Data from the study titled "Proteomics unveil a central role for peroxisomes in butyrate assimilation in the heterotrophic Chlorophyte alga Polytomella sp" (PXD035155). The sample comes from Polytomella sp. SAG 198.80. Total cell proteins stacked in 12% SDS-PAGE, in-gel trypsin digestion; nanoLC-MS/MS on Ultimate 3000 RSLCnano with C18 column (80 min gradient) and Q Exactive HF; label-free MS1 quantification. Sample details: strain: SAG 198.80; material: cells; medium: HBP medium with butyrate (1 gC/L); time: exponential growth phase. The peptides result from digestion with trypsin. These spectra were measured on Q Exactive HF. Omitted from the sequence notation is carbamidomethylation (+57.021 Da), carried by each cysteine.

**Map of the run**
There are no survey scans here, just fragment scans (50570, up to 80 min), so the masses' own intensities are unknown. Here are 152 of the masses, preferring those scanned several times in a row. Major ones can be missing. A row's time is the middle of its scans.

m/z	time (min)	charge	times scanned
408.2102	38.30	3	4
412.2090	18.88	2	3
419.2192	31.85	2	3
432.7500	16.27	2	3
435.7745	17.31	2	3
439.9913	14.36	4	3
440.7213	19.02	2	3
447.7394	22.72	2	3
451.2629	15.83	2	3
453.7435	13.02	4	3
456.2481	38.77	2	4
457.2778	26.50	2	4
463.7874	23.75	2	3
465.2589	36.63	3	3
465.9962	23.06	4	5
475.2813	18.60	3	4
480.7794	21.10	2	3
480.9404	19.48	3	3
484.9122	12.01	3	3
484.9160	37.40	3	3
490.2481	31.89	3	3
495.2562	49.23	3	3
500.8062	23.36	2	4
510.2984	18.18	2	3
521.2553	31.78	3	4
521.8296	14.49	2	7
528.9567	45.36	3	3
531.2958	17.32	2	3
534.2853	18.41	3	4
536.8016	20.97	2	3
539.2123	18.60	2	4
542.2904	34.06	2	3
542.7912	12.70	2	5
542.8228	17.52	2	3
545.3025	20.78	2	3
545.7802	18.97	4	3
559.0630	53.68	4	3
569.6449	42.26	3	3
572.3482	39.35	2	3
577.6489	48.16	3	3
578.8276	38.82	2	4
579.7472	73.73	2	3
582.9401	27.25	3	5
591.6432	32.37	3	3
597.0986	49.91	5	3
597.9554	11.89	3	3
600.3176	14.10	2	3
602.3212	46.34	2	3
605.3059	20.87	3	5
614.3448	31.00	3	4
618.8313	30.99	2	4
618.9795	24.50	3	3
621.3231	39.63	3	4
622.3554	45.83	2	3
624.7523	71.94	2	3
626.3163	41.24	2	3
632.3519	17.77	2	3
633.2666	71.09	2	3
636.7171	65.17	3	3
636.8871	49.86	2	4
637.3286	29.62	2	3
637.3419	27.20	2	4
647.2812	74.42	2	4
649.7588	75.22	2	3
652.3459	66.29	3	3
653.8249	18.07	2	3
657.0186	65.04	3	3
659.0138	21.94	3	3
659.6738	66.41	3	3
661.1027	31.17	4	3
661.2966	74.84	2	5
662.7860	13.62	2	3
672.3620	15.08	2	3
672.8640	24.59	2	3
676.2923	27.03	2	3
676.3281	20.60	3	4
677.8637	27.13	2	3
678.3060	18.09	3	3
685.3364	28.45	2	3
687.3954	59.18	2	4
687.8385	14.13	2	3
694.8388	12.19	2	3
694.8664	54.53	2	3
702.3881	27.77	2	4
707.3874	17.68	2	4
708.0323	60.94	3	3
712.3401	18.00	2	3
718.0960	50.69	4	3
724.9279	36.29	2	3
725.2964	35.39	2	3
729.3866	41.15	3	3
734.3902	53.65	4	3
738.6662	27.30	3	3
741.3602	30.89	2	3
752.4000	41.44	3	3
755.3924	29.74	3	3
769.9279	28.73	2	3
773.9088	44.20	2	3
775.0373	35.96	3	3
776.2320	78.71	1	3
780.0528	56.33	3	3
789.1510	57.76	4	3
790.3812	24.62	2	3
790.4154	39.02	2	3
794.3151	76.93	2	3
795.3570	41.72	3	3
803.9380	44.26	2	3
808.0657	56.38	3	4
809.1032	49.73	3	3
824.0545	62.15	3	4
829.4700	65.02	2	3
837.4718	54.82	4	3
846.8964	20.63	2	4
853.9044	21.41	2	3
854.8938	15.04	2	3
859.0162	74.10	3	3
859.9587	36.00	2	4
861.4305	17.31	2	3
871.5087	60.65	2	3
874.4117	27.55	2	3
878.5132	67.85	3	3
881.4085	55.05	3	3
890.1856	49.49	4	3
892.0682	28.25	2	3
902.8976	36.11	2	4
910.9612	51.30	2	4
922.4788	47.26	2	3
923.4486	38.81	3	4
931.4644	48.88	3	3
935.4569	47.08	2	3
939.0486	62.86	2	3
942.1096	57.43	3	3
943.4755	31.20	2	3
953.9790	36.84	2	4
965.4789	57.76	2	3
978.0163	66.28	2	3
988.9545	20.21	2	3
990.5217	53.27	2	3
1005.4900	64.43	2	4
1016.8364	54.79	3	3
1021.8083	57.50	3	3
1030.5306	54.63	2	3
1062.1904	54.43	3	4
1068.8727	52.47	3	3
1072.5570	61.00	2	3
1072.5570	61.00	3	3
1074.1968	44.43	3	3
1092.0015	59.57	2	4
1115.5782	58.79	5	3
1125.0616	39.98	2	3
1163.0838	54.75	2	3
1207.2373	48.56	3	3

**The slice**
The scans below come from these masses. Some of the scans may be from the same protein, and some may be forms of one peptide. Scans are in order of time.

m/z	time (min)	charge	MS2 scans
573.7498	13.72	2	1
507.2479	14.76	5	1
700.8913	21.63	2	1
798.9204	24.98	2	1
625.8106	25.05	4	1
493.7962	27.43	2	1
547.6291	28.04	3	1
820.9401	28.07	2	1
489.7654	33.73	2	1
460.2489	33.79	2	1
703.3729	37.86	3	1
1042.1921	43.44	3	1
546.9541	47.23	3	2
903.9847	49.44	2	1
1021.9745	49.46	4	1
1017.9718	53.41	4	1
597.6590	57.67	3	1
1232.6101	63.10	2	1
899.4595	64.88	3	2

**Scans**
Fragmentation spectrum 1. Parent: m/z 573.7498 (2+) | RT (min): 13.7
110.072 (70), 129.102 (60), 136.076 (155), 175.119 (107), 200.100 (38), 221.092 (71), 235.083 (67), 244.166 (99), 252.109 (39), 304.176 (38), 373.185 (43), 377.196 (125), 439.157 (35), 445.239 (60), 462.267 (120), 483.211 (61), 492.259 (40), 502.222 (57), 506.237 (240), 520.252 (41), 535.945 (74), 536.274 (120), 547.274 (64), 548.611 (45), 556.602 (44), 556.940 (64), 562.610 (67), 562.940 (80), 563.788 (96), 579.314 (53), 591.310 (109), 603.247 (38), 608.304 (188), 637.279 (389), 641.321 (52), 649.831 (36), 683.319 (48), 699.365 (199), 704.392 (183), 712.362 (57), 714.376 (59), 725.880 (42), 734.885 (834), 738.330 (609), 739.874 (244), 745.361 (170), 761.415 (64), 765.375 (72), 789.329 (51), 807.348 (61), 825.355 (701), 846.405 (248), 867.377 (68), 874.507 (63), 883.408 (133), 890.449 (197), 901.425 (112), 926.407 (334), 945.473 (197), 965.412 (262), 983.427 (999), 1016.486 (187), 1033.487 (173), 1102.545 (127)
Ions assigned: 136.08 -> imm(Y), 175.12 -> y1, 221.09 -> b2, 377.20 -> y3, 483.21 -> y9-18(2+), 506.24 -> y4, 637.28 -> y5, 738.33 -> y6, 807.35 -> y7-18, 825.36 -> y7, 926.41 -> y8, 965.41 -> y9-18, 983.43 -> y9
Peptide candidates:
1. YGTSTMEAMR | 0.99

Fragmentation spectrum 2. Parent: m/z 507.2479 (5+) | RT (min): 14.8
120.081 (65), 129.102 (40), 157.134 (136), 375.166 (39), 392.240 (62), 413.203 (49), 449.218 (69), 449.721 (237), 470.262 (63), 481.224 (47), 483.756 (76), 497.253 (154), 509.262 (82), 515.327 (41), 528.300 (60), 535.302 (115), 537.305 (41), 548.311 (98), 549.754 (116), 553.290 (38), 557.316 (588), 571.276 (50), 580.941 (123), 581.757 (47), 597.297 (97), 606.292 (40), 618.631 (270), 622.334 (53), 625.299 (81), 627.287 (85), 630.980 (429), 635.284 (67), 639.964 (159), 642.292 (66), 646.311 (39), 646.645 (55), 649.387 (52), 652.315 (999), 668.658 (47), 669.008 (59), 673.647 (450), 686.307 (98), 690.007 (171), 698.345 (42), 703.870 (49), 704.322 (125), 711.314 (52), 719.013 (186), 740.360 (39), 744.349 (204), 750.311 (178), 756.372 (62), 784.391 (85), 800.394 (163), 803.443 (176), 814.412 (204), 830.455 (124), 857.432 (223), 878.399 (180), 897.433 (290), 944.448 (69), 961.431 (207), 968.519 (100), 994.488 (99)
Ions assigned: 157.13 -> a2, 549.75 -> y9-64(2+), 581.76 -> y9(2+), 635.28 -> y5, 639.96 -> y15(3+), 673.65 -> y16(3+), 686.31 -> y6-64, 740.36 -> y18(3+), 750.31 -> y6, 814.41 -> y7-64, 878.40 -> y7
Peptide candidates:
1. AIESITLDREEIHM(ox)KDDM(ox)TPR | 0.90

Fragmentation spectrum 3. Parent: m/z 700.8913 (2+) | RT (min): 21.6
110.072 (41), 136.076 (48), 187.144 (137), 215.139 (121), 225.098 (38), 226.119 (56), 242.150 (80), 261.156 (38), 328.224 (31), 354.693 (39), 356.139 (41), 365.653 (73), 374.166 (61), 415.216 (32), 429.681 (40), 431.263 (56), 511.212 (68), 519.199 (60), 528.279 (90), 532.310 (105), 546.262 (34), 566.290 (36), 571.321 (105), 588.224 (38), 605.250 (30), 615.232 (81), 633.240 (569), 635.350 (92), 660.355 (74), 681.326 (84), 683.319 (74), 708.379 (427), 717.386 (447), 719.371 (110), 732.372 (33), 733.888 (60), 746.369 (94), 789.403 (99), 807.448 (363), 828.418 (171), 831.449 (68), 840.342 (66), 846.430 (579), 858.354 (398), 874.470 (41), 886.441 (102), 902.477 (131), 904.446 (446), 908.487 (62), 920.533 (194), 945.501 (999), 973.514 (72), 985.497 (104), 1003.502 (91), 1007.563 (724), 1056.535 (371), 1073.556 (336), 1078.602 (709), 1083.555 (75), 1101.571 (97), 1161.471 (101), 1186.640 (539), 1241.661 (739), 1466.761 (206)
Ions assigned: 187.14 -> a2, 215.14 -> b2, 261.16 -> y2, 328.22 -> b3, 431.26 -> y4, 528.28 -> y10-18(2+), 532.31 -> y5, 660.36 -> y6, 717.39 -> y7, 828.42 -> y8-18, 846.43 -> y8, 945.50 -> y9, 1056.54 -> y10-17, 1073.56 -> y10, 1186.64 -> y11
Peptide candidates:
1. TILQVEGQTGLNK | 0.99

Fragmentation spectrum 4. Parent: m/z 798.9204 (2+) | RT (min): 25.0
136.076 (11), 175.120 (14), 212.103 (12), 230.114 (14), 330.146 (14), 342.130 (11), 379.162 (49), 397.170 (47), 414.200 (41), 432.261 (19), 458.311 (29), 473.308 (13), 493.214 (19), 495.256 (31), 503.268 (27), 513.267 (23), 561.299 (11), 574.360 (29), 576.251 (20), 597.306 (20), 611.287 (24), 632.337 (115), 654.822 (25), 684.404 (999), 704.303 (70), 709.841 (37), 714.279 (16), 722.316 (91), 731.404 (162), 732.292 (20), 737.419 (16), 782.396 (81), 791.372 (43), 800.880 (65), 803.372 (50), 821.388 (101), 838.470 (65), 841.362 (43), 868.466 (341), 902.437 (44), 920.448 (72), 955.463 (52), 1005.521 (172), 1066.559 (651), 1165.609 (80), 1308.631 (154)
Ions assigned: 136.08 -> imm(Y), 212.10 -> b2-18, 230.11 -> b2, 330.15 -> internal-PMT, 414.20 -> b4-18, 473.31 -> y4, 493.21 -> internal-PMTY, 513.27 -> b5-18, 574.36 -> y5, 722.32 -> internal-PMTYTQ, 737.42 -> y6, 838.47 -> y7, 1066.56 -> y9, 1165.61 -> y10
Peptide candidates:
1. QTTTVPMTYTQVVK | 0.99

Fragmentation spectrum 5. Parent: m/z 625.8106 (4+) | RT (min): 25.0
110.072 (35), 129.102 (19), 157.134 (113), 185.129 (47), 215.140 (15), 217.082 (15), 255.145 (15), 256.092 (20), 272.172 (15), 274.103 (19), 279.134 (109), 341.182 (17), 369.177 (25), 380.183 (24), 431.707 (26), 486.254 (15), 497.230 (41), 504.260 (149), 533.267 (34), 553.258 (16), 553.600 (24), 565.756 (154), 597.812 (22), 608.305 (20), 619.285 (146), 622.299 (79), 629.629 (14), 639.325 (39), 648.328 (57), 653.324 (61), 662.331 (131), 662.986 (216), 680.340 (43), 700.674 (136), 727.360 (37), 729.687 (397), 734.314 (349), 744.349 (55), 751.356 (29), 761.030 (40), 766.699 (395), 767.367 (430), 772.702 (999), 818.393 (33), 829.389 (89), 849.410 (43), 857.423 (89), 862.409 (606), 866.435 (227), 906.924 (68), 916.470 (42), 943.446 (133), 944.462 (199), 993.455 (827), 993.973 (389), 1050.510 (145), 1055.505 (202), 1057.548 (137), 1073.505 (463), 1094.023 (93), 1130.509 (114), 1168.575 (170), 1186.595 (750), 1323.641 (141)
Against scan 2, this peptide measures about 31.99 Da lighter. Moved by the same mass, divided by the ion's charge: that scan's y9(2+) to 565.76, y16(3+) to 662.99, y18(3+) to 729.69.
Ions assigned: 110.07 -> imm(H), 157.13 -> a2, 185.13 -> b2, 215.14 -> internal-IT, 217.08 -> internal-ES, 255.15 -> y2-17, 272.17 -> y2, 431.71 -> y7(2+), 486.25 -> y4-18, 497.23 -> y8(2+), 504.26 -> y4, 553.26 -> y13(3+), 565.76 -> y9(2+), 619.29 -> y5, 622.30 -> y10(2+), 662.99 -> y16(3+), 700.67 -> y17(3+), 729.69 -> y18(3+), 734.31 -> y6, 772.70 -> y19(3+), 829.39 -> y13(2+), 862.41 -> y7, 943.45 -> y15(2+), 993.46 -> y8, 993.97 -> y16(2+), 1050.51 -> y17(2+), 1055.51 -> b18-18(2+), 1094.02 -> y18(2+), 1130.51 -> y9
Peptide candidates:
1. AIESITLDREEIHMKDDMTPR | 0.99

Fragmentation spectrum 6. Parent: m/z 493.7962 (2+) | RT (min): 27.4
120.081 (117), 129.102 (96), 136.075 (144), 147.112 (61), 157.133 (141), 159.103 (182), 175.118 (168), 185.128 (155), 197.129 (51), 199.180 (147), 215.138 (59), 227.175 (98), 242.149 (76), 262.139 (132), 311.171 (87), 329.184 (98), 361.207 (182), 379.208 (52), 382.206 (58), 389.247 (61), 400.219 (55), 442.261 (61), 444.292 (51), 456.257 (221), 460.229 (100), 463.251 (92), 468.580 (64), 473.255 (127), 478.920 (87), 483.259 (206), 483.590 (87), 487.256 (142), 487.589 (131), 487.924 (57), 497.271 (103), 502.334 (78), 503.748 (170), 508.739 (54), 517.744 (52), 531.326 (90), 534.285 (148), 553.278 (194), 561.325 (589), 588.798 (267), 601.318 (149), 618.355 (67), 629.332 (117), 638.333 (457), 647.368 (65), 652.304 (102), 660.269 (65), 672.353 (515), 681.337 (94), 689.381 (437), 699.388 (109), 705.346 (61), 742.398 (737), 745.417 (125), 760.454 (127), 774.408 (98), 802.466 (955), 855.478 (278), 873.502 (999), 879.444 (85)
Ions assigned: 129.10 -> y1-18, 147.11 -> y1, 157.13 -> a2, 185.13 -> b2, 242.15 -> internal-LQ, 262.14 -> y2, 311.17 -> internal-LQS-18, 329.18 -> internal-LQS, 361.21 -> y3, 400.22 -> internal-ALQS, 561.33 -> y5, 672.35 -> y6-17, 689.38 -> y6, 802.47 -> y7, 873.50 -> y8
Peptide candidates:
1. IALQSLVDK | 0.99

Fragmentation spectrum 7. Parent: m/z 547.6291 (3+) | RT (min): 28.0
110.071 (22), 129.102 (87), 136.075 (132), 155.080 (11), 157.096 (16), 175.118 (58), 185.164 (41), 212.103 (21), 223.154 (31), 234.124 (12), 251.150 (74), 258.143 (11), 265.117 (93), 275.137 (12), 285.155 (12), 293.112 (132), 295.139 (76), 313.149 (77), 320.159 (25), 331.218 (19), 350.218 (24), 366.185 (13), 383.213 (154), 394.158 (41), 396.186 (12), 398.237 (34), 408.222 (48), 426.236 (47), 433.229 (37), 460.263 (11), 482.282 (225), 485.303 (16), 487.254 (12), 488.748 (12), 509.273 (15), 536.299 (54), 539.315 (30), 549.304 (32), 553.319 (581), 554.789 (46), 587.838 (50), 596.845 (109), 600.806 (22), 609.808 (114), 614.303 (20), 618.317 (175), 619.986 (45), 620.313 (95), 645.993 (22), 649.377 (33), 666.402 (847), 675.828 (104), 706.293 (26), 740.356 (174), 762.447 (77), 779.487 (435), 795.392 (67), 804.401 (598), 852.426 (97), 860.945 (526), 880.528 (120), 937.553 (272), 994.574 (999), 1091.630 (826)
Ions assigned: 110.07 -> imm(H), 129.10 -> a2, 136.08 -> imm(Y), 155.08 -> internal-PG, 157.10 -> b2, 175.12 -> y1, 212.10 -> internal-PGG, 265.12 -> internal-YE-28, 293.11 -> internal-YE, 313.15 -> internal-TPGG, 320.16 -> b3, 366.19 -> y3-17, 383.21 -> y3, 394.16 -> internal-YET, 426.24 -> internal-PGGTI, 482.28 -> y4, 539.32 -> internal-PGGTIL, 553.32 -> y5, 587.84 -> y12-18(2+), 596.85 -> y12(2+), 649.38 -> y6-17, 666.40 -> y6, 779.49 -> y7, 880.53 -> y8, 937.55 -> y9, 994.57 -> y10, 1091.63 -> y11
Peptide candidates:
1. GVYETPGGTILAVAHR | 0.99

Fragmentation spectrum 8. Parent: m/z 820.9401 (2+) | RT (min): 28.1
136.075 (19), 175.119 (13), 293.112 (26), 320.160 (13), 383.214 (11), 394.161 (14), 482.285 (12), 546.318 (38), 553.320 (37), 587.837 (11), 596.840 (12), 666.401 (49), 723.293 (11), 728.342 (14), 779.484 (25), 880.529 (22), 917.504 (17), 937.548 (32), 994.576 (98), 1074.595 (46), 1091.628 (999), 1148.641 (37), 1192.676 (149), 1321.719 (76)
Same neutral mass as scan 7, at another charge and at about the same time. Recurring here: that scan's y5, y6, y7, y8, y9, y10, y11 and y12(2+).
Ions assigned: 136.08 -> imm(Y), 175.12 -> y1, 293.11 -> internal-YE, 320.16 -> b3, 383.21 -> y3, 394.16 -> internal-YET, 482.29 -> y4, 546.32 -> y11(2+), 553.32 -> y5, 587.84 -> y12-18(2+), 596.84 -> y12(2+), 666.40 -> y6, 779.48 -> y7, 880.53 -> y8, 937.55 -> y9, 994.58 -> y10, 1074.60 -> y11-17, 1091.63 -> y11, 1192.68 -> y12, 1321.72 -> y13
Peptide candidates:
1. GVYETPGGTILAVAHR | 0.99

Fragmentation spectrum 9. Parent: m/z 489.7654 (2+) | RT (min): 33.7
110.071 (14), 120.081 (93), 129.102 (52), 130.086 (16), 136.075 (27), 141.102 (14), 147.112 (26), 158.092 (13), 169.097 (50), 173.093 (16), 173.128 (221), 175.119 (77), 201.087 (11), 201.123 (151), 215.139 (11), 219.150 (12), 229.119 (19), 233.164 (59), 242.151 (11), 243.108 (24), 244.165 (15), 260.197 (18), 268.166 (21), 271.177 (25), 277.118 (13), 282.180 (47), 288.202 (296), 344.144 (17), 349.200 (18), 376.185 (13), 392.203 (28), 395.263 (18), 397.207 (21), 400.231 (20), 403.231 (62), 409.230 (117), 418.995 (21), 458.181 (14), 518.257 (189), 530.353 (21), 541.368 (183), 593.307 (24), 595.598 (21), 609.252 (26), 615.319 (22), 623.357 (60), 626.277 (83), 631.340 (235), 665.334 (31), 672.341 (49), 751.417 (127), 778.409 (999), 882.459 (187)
Ions assigned: 120.08 -> imm(F), 158.09 -> y1-17, 173.13 -> a2, 175.12 -> y1, 201.12 -> b2, 229.12 -> internal-ID, 271.18 -> y2-17, 288.20 -> y2, 344.14 -> internal-IDD, 376.19 -> internal-FID, 403.23 -> y3, 518.26 -> y4, 631.34 -> y5, 778.41 -> y6
Peptide candidates:
1. SIFIDDLR | 0.99

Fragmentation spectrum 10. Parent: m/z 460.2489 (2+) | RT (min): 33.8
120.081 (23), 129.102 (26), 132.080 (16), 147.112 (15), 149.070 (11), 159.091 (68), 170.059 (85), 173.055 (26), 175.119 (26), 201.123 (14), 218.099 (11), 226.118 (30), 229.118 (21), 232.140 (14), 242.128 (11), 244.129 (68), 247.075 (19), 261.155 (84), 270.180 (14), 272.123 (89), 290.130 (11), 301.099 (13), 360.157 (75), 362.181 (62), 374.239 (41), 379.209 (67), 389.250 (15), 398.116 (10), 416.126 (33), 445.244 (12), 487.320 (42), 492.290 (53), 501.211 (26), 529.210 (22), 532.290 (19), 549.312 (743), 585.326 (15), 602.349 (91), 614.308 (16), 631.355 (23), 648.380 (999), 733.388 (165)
Ions assigned: 120.08 -> imm(F), 173.06 -> b2, 175.12 -> y1, 232.14 -> y2, 244.13 -> a3, 270.18 -> internal-VGL, 272.12 -> b3, 362.18 -> y3-17, 379.21 -> y3, 492.29 -> y4, 532.29 -> y5-17, 549.31 -> y5, 631.36 -> y6-17, 648.38 -> y6
Peptide candidates:
1. DGVVGLFGR | 0.90

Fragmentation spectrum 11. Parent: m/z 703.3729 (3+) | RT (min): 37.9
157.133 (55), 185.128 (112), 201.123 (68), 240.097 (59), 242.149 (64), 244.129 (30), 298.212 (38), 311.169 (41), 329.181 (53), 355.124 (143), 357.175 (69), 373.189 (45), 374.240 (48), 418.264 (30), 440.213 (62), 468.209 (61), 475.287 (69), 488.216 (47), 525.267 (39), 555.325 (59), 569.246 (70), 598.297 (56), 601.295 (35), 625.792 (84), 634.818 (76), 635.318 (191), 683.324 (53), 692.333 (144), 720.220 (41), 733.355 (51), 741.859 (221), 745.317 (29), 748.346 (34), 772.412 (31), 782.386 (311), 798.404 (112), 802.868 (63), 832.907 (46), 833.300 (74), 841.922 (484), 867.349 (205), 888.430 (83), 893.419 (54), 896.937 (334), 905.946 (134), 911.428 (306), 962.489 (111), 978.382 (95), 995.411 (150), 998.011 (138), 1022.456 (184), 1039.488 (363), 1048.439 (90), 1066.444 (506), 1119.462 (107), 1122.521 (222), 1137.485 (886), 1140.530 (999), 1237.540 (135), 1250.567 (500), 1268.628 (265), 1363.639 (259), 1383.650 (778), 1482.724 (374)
Relative to scan 6, this peptide measures about 1121.52 Da heavier. Shared peaks include that scan's b2. Moved by the same mass: that scan's y1 to 1268.63 (y11 here), y2 to 1383.65 (y12 here), y3 to 1482.72 (y13 here).
Ions assigned: 157.13 -> a2, 185.13 -> b2, 201.12 -> internal-SL, 242.15 -> internal-LQ, 244.13 -> internal-DK, 298.21 -> b3, 311.17 -> internal-LQS-18, 329.18 -> internal-LQS, 374.24 -> y4, 475.29 -> y5, 634.82 -> y11(2+), 635.32 -> y6, 683.32 -> y12-18(2+), 692.33 -> y12(2+), 733.36 -> y13-17(2+), 741.86 -> y13(2+), 782.39 -> y7, 798.40 -> y14(2+), 841.92 -> y15(2+), 893.42 -> y8-18, 896.94 -> y16-18(2+), 905.95 -> y16(2+), 911.43 -> y8, 962.49 -> y17(2+), 998.01 -> y18(2+), 1022.46 -> y9-17, 1039.49 -> y9, 1122.52 -> y10-18, 1140.53 -> y10, 1268.63 -> y11, 1383.65 -> y12, 1482.72 -> y13
Peptide candidates:
1. IALQSLVDKTQEFCTGAVK | 0.99

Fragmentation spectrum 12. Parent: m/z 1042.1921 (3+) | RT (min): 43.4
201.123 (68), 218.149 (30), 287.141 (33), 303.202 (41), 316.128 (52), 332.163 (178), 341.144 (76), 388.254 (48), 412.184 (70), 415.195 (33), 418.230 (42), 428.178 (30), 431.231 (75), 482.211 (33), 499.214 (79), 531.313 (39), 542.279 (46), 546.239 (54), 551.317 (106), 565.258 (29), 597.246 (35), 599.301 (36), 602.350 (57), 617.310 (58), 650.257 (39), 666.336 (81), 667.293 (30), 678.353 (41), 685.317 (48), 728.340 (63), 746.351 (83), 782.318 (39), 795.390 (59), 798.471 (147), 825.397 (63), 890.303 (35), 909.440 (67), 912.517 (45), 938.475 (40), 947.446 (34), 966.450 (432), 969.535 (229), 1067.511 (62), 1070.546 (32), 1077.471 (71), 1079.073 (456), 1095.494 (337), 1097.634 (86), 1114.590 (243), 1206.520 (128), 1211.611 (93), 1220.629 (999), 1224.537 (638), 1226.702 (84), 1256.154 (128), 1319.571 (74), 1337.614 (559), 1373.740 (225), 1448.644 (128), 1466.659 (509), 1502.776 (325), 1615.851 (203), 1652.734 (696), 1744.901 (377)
Ions assigned: 303.20 -> y3, 341.14 -> internal-PEN, 412.18 -> internal-PENA, 418.23 -> y4, 428.18 -> internal-SPEN, 531.31 -> y5, 542.28 -> internal-PTTIE, 597.25 -> b6-17, 602.35 -> y6, 685.32 -> b7, 798.47 -> y8, 912.52 -> y9, 969.54 -> y10, 1070.55 -> y20-17(2+), 1079.07 -> y20(2+), 1097.63 -> y11, 1114.59 -> y21(2+), 1211.61 -> y23-18(2+), 1220.63 -> y23(2+), 1256.15 -> y24(2+), 1373.74 -> y13, 1502.78 -> y14, 1615.85 -> y15, 1744.90 -> y16
Peptide candidates:
1. SVSPENAPDAPTTIEIEFEKGNPVAIDGVK | 0.99

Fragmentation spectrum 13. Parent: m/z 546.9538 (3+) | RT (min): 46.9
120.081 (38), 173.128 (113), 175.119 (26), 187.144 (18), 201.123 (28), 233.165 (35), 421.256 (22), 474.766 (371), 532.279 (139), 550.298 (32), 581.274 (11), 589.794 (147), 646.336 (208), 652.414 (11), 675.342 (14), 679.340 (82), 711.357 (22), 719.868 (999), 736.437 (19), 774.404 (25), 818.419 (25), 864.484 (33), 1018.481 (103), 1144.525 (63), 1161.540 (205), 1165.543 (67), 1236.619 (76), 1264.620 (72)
Ions assigned: 120.08 -> imm(F), 173.13 -> a2, 175.12 -> y1, 201.12 -> b2, 421.26 -> y3, 474.77 -> y7(2+), 532.28 -> y8(2+), 550.30 -> y4, 589.79 -> y9(2+), 646.34 -> y10(2+), 679.34 -> y5, 711.36 -> y11-17(2+), 719.87 -> y11(2+), 818.42 -> y6-17
Peptide candidates:
1. SIFIDDLREEFVR | 0.99

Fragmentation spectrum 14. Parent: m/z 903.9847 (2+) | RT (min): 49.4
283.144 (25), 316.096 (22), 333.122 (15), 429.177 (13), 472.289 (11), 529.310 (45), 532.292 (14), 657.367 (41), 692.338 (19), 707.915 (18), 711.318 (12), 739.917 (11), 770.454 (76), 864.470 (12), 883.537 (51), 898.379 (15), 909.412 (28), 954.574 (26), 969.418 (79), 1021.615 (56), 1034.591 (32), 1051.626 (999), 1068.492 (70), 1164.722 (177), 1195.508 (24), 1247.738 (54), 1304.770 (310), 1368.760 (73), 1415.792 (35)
Ions assigned: 283.14 -> a2, 333.12 -> internal-QGM(ox), 472.29 -> y4, 529.31 -> y5, 657.37 -> y6, 692.34 -> b6-64, 739.92 -> y14-18(2+), 770.45 -> y7, 883.54 -> y8, 954.57 -> y9, 1034.59 -> y10-17, 1051.63 -> y10, 1164.72 -> y11, 1304.77 -> y13-64, 1368.76 -> y13
Peptide candidates:
1. FYQGM(ox)LPALLQGPLSR | 0.99

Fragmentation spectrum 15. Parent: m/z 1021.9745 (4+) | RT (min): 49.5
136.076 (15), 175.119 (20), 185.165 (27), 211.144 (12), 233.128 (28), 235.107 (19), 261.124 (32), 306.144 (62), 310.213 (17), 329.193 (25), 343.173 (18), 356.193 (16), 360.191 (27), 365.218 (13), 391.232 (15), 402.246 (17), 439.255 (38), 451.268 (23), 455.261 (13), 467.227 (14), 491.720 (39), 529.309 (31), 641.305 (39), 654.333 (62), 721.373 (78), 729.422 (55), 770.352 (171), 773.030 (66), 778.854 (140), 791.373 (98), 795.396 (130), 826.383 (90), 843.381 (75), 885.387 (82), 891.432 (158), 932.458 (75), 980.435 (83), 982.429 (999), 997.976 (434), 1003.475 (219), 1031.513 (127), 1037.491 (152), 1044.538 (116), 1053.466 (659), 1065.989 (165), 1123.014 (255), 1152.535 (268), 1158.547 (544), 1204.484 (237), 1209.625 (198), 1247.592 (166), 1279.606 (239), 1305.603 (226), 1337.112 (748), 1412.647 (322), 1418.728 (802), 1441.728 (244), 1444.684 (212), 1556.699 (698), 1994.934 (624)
Ions assigned: 136.08 -> imm(Y), 175.12 -> y1, 233.13 -> internal-PY-28, 235.11 -> internal-FS, 261.12 -> internal-PY, 343.17 -> b3, 356.19 -> internal-GNAL, 360.19 -> internal-PYV, 451.27 -> internal-LHIS, 491.72 -> y8(2+), 641.31 -> y5, 770.35 -> y6, 791.37 -> b14(2+), 885.39 -> y7, 891.43 -> b16(2+), 982.43 -> y8, 1037.49 -> b18(2+), 1053.47 -> y9, 1065.99 -> b19(2+), 1123.01 -> b20(2+), 1152.54 -> y10, 1158.55 -> b21(2+), 1279.61 -> b23(2+), 1337.11 -> b24(2+), 1412.65 -> y12, 1444.68 -> b13
Peptide candidates:
1. RGEPPFSM(ox)DANLLHISYEGNALEDPYVAPDESMFTR | 0.90

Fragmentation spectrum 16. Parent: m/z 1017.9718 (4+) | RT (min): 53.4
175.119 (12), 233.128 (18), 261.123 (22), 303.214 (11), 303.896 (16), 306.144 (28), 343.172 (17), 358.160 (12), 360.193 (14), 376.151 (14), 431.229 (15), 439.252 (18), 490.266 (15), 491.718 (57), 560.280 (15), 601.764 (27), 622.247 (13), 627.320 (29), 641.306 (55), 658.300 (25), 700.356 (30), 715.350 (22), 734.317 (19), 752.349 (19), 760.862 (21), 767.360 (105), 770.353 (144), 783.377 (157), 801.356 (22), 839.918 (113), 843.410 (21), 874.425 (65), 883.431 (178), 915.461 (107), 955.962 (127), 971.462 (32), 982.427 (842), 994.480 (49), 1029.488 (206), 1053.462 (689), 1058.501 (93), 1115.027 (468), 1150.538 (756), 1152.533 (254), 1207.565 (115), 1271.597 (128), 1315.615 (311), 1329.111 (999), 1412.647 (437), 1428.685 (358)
Compared with scan 15, the neutral mass is about 16.01 Da lighter. Recurring here: that scan's y1, y5, y6, y8, y8(2+), y9, y10 and y12. Shifted by that mass, divided by the ion's charge: that scan's b13 to 1428.69, b14(2+) to 783.38, b16(2+) to 883.43, b18(2+) to 1029.49, b20(2+) to 1115.03.
Ions assigned: 175.12 -> y1, 233.13 -> internal-PY-28, 261.12 -> internal-PY, 343.17 -> b3, 358.16 -> internal-LED, 360.19 -> internal-PYV, 376.15 -> internal-DPY, 431.23 -> internal-PYVA, 491.72 -> y8(2+), 560.28 -> b15(3+), 601.76 -> b11(2+), 641.31 -> y5, 658.30 -> b12(2+), 767.36 -> b21(3+), 770.35 -> y6, 783.38 -> b14(2+), 839.92 -> b15(2+), 874.43 -> b16-18(2+), 883.43 -> b16(2+), 955.96 -> b17-18(2+), 982.43 -> y8, 994.48 -> y26(3+), 1029.49 -> b18(2+), 1053.46 -> y9, 1115.03 -> b20(2+), 1150.54 -> b21(2+), 1152.53 -> y10, 1271.60 -> b23(2+), 1315.62 -> b12, 1329.11 -> b24(2+), 1412.65 -> y12, 1428.69 -> b13
Peptide candidates:
1. RGEPPFSMDANLLHISYEGNALEDPYVAPDESMFTR | 0.99

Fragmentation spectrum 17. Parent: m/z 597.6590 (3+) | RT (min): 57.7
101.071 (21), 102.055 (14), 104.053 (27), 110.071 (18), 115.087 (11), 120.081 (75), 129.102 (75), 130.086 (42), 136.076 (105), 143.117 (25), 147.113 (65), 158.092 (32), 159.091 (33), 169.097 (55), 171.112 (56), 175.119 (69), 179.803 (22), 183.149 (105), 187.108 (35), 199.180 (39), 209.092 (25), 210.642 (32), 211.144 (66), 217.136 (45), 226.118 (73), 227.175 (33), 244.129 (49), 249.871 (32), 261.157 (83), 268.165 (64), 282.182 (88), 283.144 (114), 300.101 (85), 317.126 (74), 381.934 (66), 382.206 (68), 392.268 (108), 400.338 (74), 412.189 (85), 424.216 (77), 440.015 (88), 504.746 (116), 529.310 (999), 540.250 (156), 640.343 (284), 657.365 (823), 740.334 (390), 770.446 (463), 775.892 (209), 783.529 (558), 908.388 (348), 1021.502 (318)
Compared with scan 14, this peptide measures about 16.00 Da lighter. The peaks in common include scan 14's y5, y6 and y7.
Ions assigned: 101.07 -> imm(Q), 104.05 -> imm(M), 120.08 -> imm(F), 136.08 -> imm(Y), 158.09 -> y1-17, 169.10 -> internal-PA, 175.12 -> y1, 183.15 -> internal-LP-28, 199.18 -> internal-LL-28, 211.14 -> internal-LP, 227.18 -> internal-LL, 268.17 -> internal-GPL, 282.18 -> internal-LPA, 283.14 -> a2, 317.13 -> internal-QGM, 529.31 -> y5, 640.34 -> y6-17, 657.37 -> y6, 740.33 -> b6, 770.45 -> y7, 1021.50 -> b9
Peptide candidates:
1. FYQGMLPALLQGPLSR | 0.90

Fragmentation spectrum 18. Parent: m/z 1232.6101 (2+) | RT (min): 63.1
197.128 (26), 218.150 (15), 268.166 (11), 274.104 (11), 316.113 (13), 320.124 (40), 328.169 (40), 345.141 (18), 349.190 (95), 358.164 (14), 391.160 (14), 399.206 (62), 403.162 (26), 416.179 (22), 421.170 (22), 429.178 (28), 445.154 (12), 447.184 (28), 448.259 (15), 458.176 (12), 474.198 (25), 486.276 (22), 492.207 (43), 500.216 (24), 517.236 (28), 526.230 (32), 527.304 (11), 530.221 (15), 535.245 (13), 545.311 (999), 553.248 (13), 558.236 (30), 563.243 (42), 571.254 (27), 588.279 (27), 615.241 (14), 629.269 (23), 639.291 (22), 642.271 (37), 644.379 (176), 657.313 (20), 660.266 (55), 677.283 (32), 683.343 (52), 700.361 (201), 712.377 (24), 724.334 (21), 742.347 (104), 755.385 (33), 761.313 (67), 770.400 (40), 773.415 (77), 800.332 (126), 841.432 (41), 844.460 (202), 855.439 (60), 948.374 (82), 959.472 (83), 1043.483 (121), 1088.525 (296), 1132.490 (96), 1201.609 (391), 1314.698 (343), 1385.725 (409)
Ions assigned: 197.13 -> internal-VP, 218.15 -> y2, 274.10 -> internal-GDT, 316.11 -> internal-EDA, 320.12 -> b3, 328.17 -> internal-PVM, 345.14 -> internal-GDTA, 349.19 -> y3, 399.21 -> internal-PVMA, 403.16 -> b4-18, 421.17 -> b4, 445.15 -> internal-EDAE, 448.26 -> y4, 474.20 -> b5-18, 492.21 -> b5, 545.31 -> y5, 563.24 -> b6, 644.38 -> y6, 660.27 -> b7-17, 677.28 -> b7, 761.31 -> b8-17, 773.42 -> y7, 844.46 -> y8, 948.37 -> b10-18, 959.47 -> y9, 1088.53 -> y10, 1132.49 -> b12-18, 1201.61 -> y11, 1314.70 -> y12, 1385.73 -> y13
Peptide candidates:
1. FGDTAANTGMLALLEDAEVPVMAK | 0.99

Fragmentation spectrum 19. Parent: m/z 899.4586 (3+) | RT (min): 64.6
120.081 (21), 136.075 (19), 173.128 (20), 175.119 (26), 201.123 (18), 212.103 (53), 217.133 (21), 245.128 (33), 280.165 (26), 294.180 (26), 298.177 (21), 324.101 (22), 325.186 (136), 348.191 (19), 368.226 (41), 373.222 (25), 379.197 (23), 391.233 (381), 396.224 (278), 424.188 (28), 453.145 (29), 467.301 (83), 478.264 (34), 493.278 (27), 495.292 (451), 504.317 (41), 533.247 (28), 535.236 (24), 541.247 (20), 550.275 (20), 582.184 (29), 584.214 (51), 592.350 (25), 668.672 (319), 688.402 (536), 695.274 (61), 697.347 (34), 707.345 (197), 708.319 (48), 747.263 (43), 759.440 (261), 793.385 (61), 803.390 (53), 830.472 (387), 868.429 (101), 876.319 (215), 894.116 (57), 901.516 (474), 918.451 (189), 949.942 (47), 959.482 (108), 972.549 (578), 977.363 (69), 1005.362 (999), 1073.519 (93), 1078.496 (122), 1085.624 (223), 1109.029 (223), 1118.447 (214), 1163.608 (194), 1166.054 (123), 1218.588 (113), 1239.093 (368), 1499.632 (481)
Ions assigned: 120.08 -> imm(F), 136.08 -> imm(Y), 173.13 -> a2, 175.12 -> y1, 201.12 -> b2, 348.19 -> b3, 533.25 -> y4-17, 550.28 -> y4, 697.35 -> y5, 803.39 -> y12(2+), 868.43 -> b14(2+), 959.48 -> y7, 1109.03 -> y17-17(2+), 1218.59 -> b10, 1239.09 -> y19-17(2+)
Peptide candidates:
1. SIFIDDLREEFVRDYVFPMFR selected as M+2 | 0.75

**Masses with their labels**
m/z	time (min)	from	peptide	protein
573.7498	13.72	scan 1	YGTSTMEAMR	Mitochondrial carrier protein (A0A7S0UTU9)
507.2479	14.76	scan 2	AIESITLDREEIHM(ox)KDDM(ox)TPR	argininosuccinate synthase (A0A7S0YDN8)
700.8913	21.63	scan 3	TILQVEGQTGLNK	Mitochondrial carrier protein (A0A7S0UTU9)
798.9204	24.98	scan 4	QTTTVPMTYTQVVK	Mitochondrial carrier protein (A0A7S0UTU9)
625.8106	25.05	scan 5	AIESITLDREEIHMKDDMTPR	argininosuccinate synthase (A0A7S0YDN8)
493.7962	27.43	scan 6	IALQSLVDK	argininosuccinate synthase (A0A7S0YDN8)
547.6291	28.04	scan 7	GVYETPGGTILAVAHR	argininosuccinate synthase (A0A7S0YDN8)
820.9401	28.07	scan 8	GVYETPGGTILAVAHR	argininosuccinate synthase (A0A7S0YDN8)
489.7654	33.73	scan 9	SIFIDDLR	argininosuccinate synthase (A0A7S0YDN8)
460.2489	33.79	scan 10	DGVVGLFGR	Mitochondrial carrier protein (A0A7S0UTU9)
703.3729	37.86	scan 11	IALQSLVDKTQEFCTGAVK	argininosuccinate synthase (A0A7S0YDN8)
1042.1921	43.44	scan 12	SVSPENAPDAPTTIEIEFEKGNPVAIDGVK	argininosuccinate synthase (A0A7S0YDN8)
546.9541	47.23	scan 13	SIFIDDLREEFVR	argininosuccinate synthase (A0A7S0YDN8)
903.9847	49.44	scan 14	FYQGM(ox)LPALLQGPLSR	Mitochondrial carrier protein (A0A7S0UTU9)
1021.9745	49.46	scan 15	RGEPPFSM(ox)DANLLHISYEGNALEDPYVAPDESMFTR	argininosuccinate synthase (A0A7S0YDN8)
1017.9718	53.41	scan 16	RGEPPFSMDANLLHISYEGNALEDPYVAPDESMFTR	argininosuccinate synthase (A0A7S0YDN8)
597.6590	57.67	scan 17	FYQGMLPALLQGPLSR	Mitochondrial carrier protein (A0A7S0UTU9)
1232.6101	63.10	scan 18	FGDTAANTGMLALLEDAEVPVMAK	Mitochondrial carrier protein (A0A7S0UTU9)
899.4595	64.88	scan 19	SIFIDDLREEFVRDYVFPMFR selected as M+2 (uncertain)	argininosuccinate synthase (A0A7S0YDN8), if the peptide is right

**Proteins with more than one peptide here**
- Scans 1, 3, 4, 10, 14, 17 and 18: 6 peptides of Mitochondrial carrier protein (PPAR00522_LOCUS7748, A0A7S0UTU9, Polytomella parva). These scans cover residues 141-150, 161-200, 223-235, 316-329 and 335-343 of its 386 residues.
- Scans 2, 5, 6, 7, 8, 9, 11, 12, 13, 15 and 16: 8 peptides of argininosuccinate synthase (PPAR00522_LOCUS6991, A0A7S0YDN8, Polytomella parva). These scans cover residues 99-111, 213-278, 314-350 and 366-384 of its 445 residues. Scan 19 may belong here too.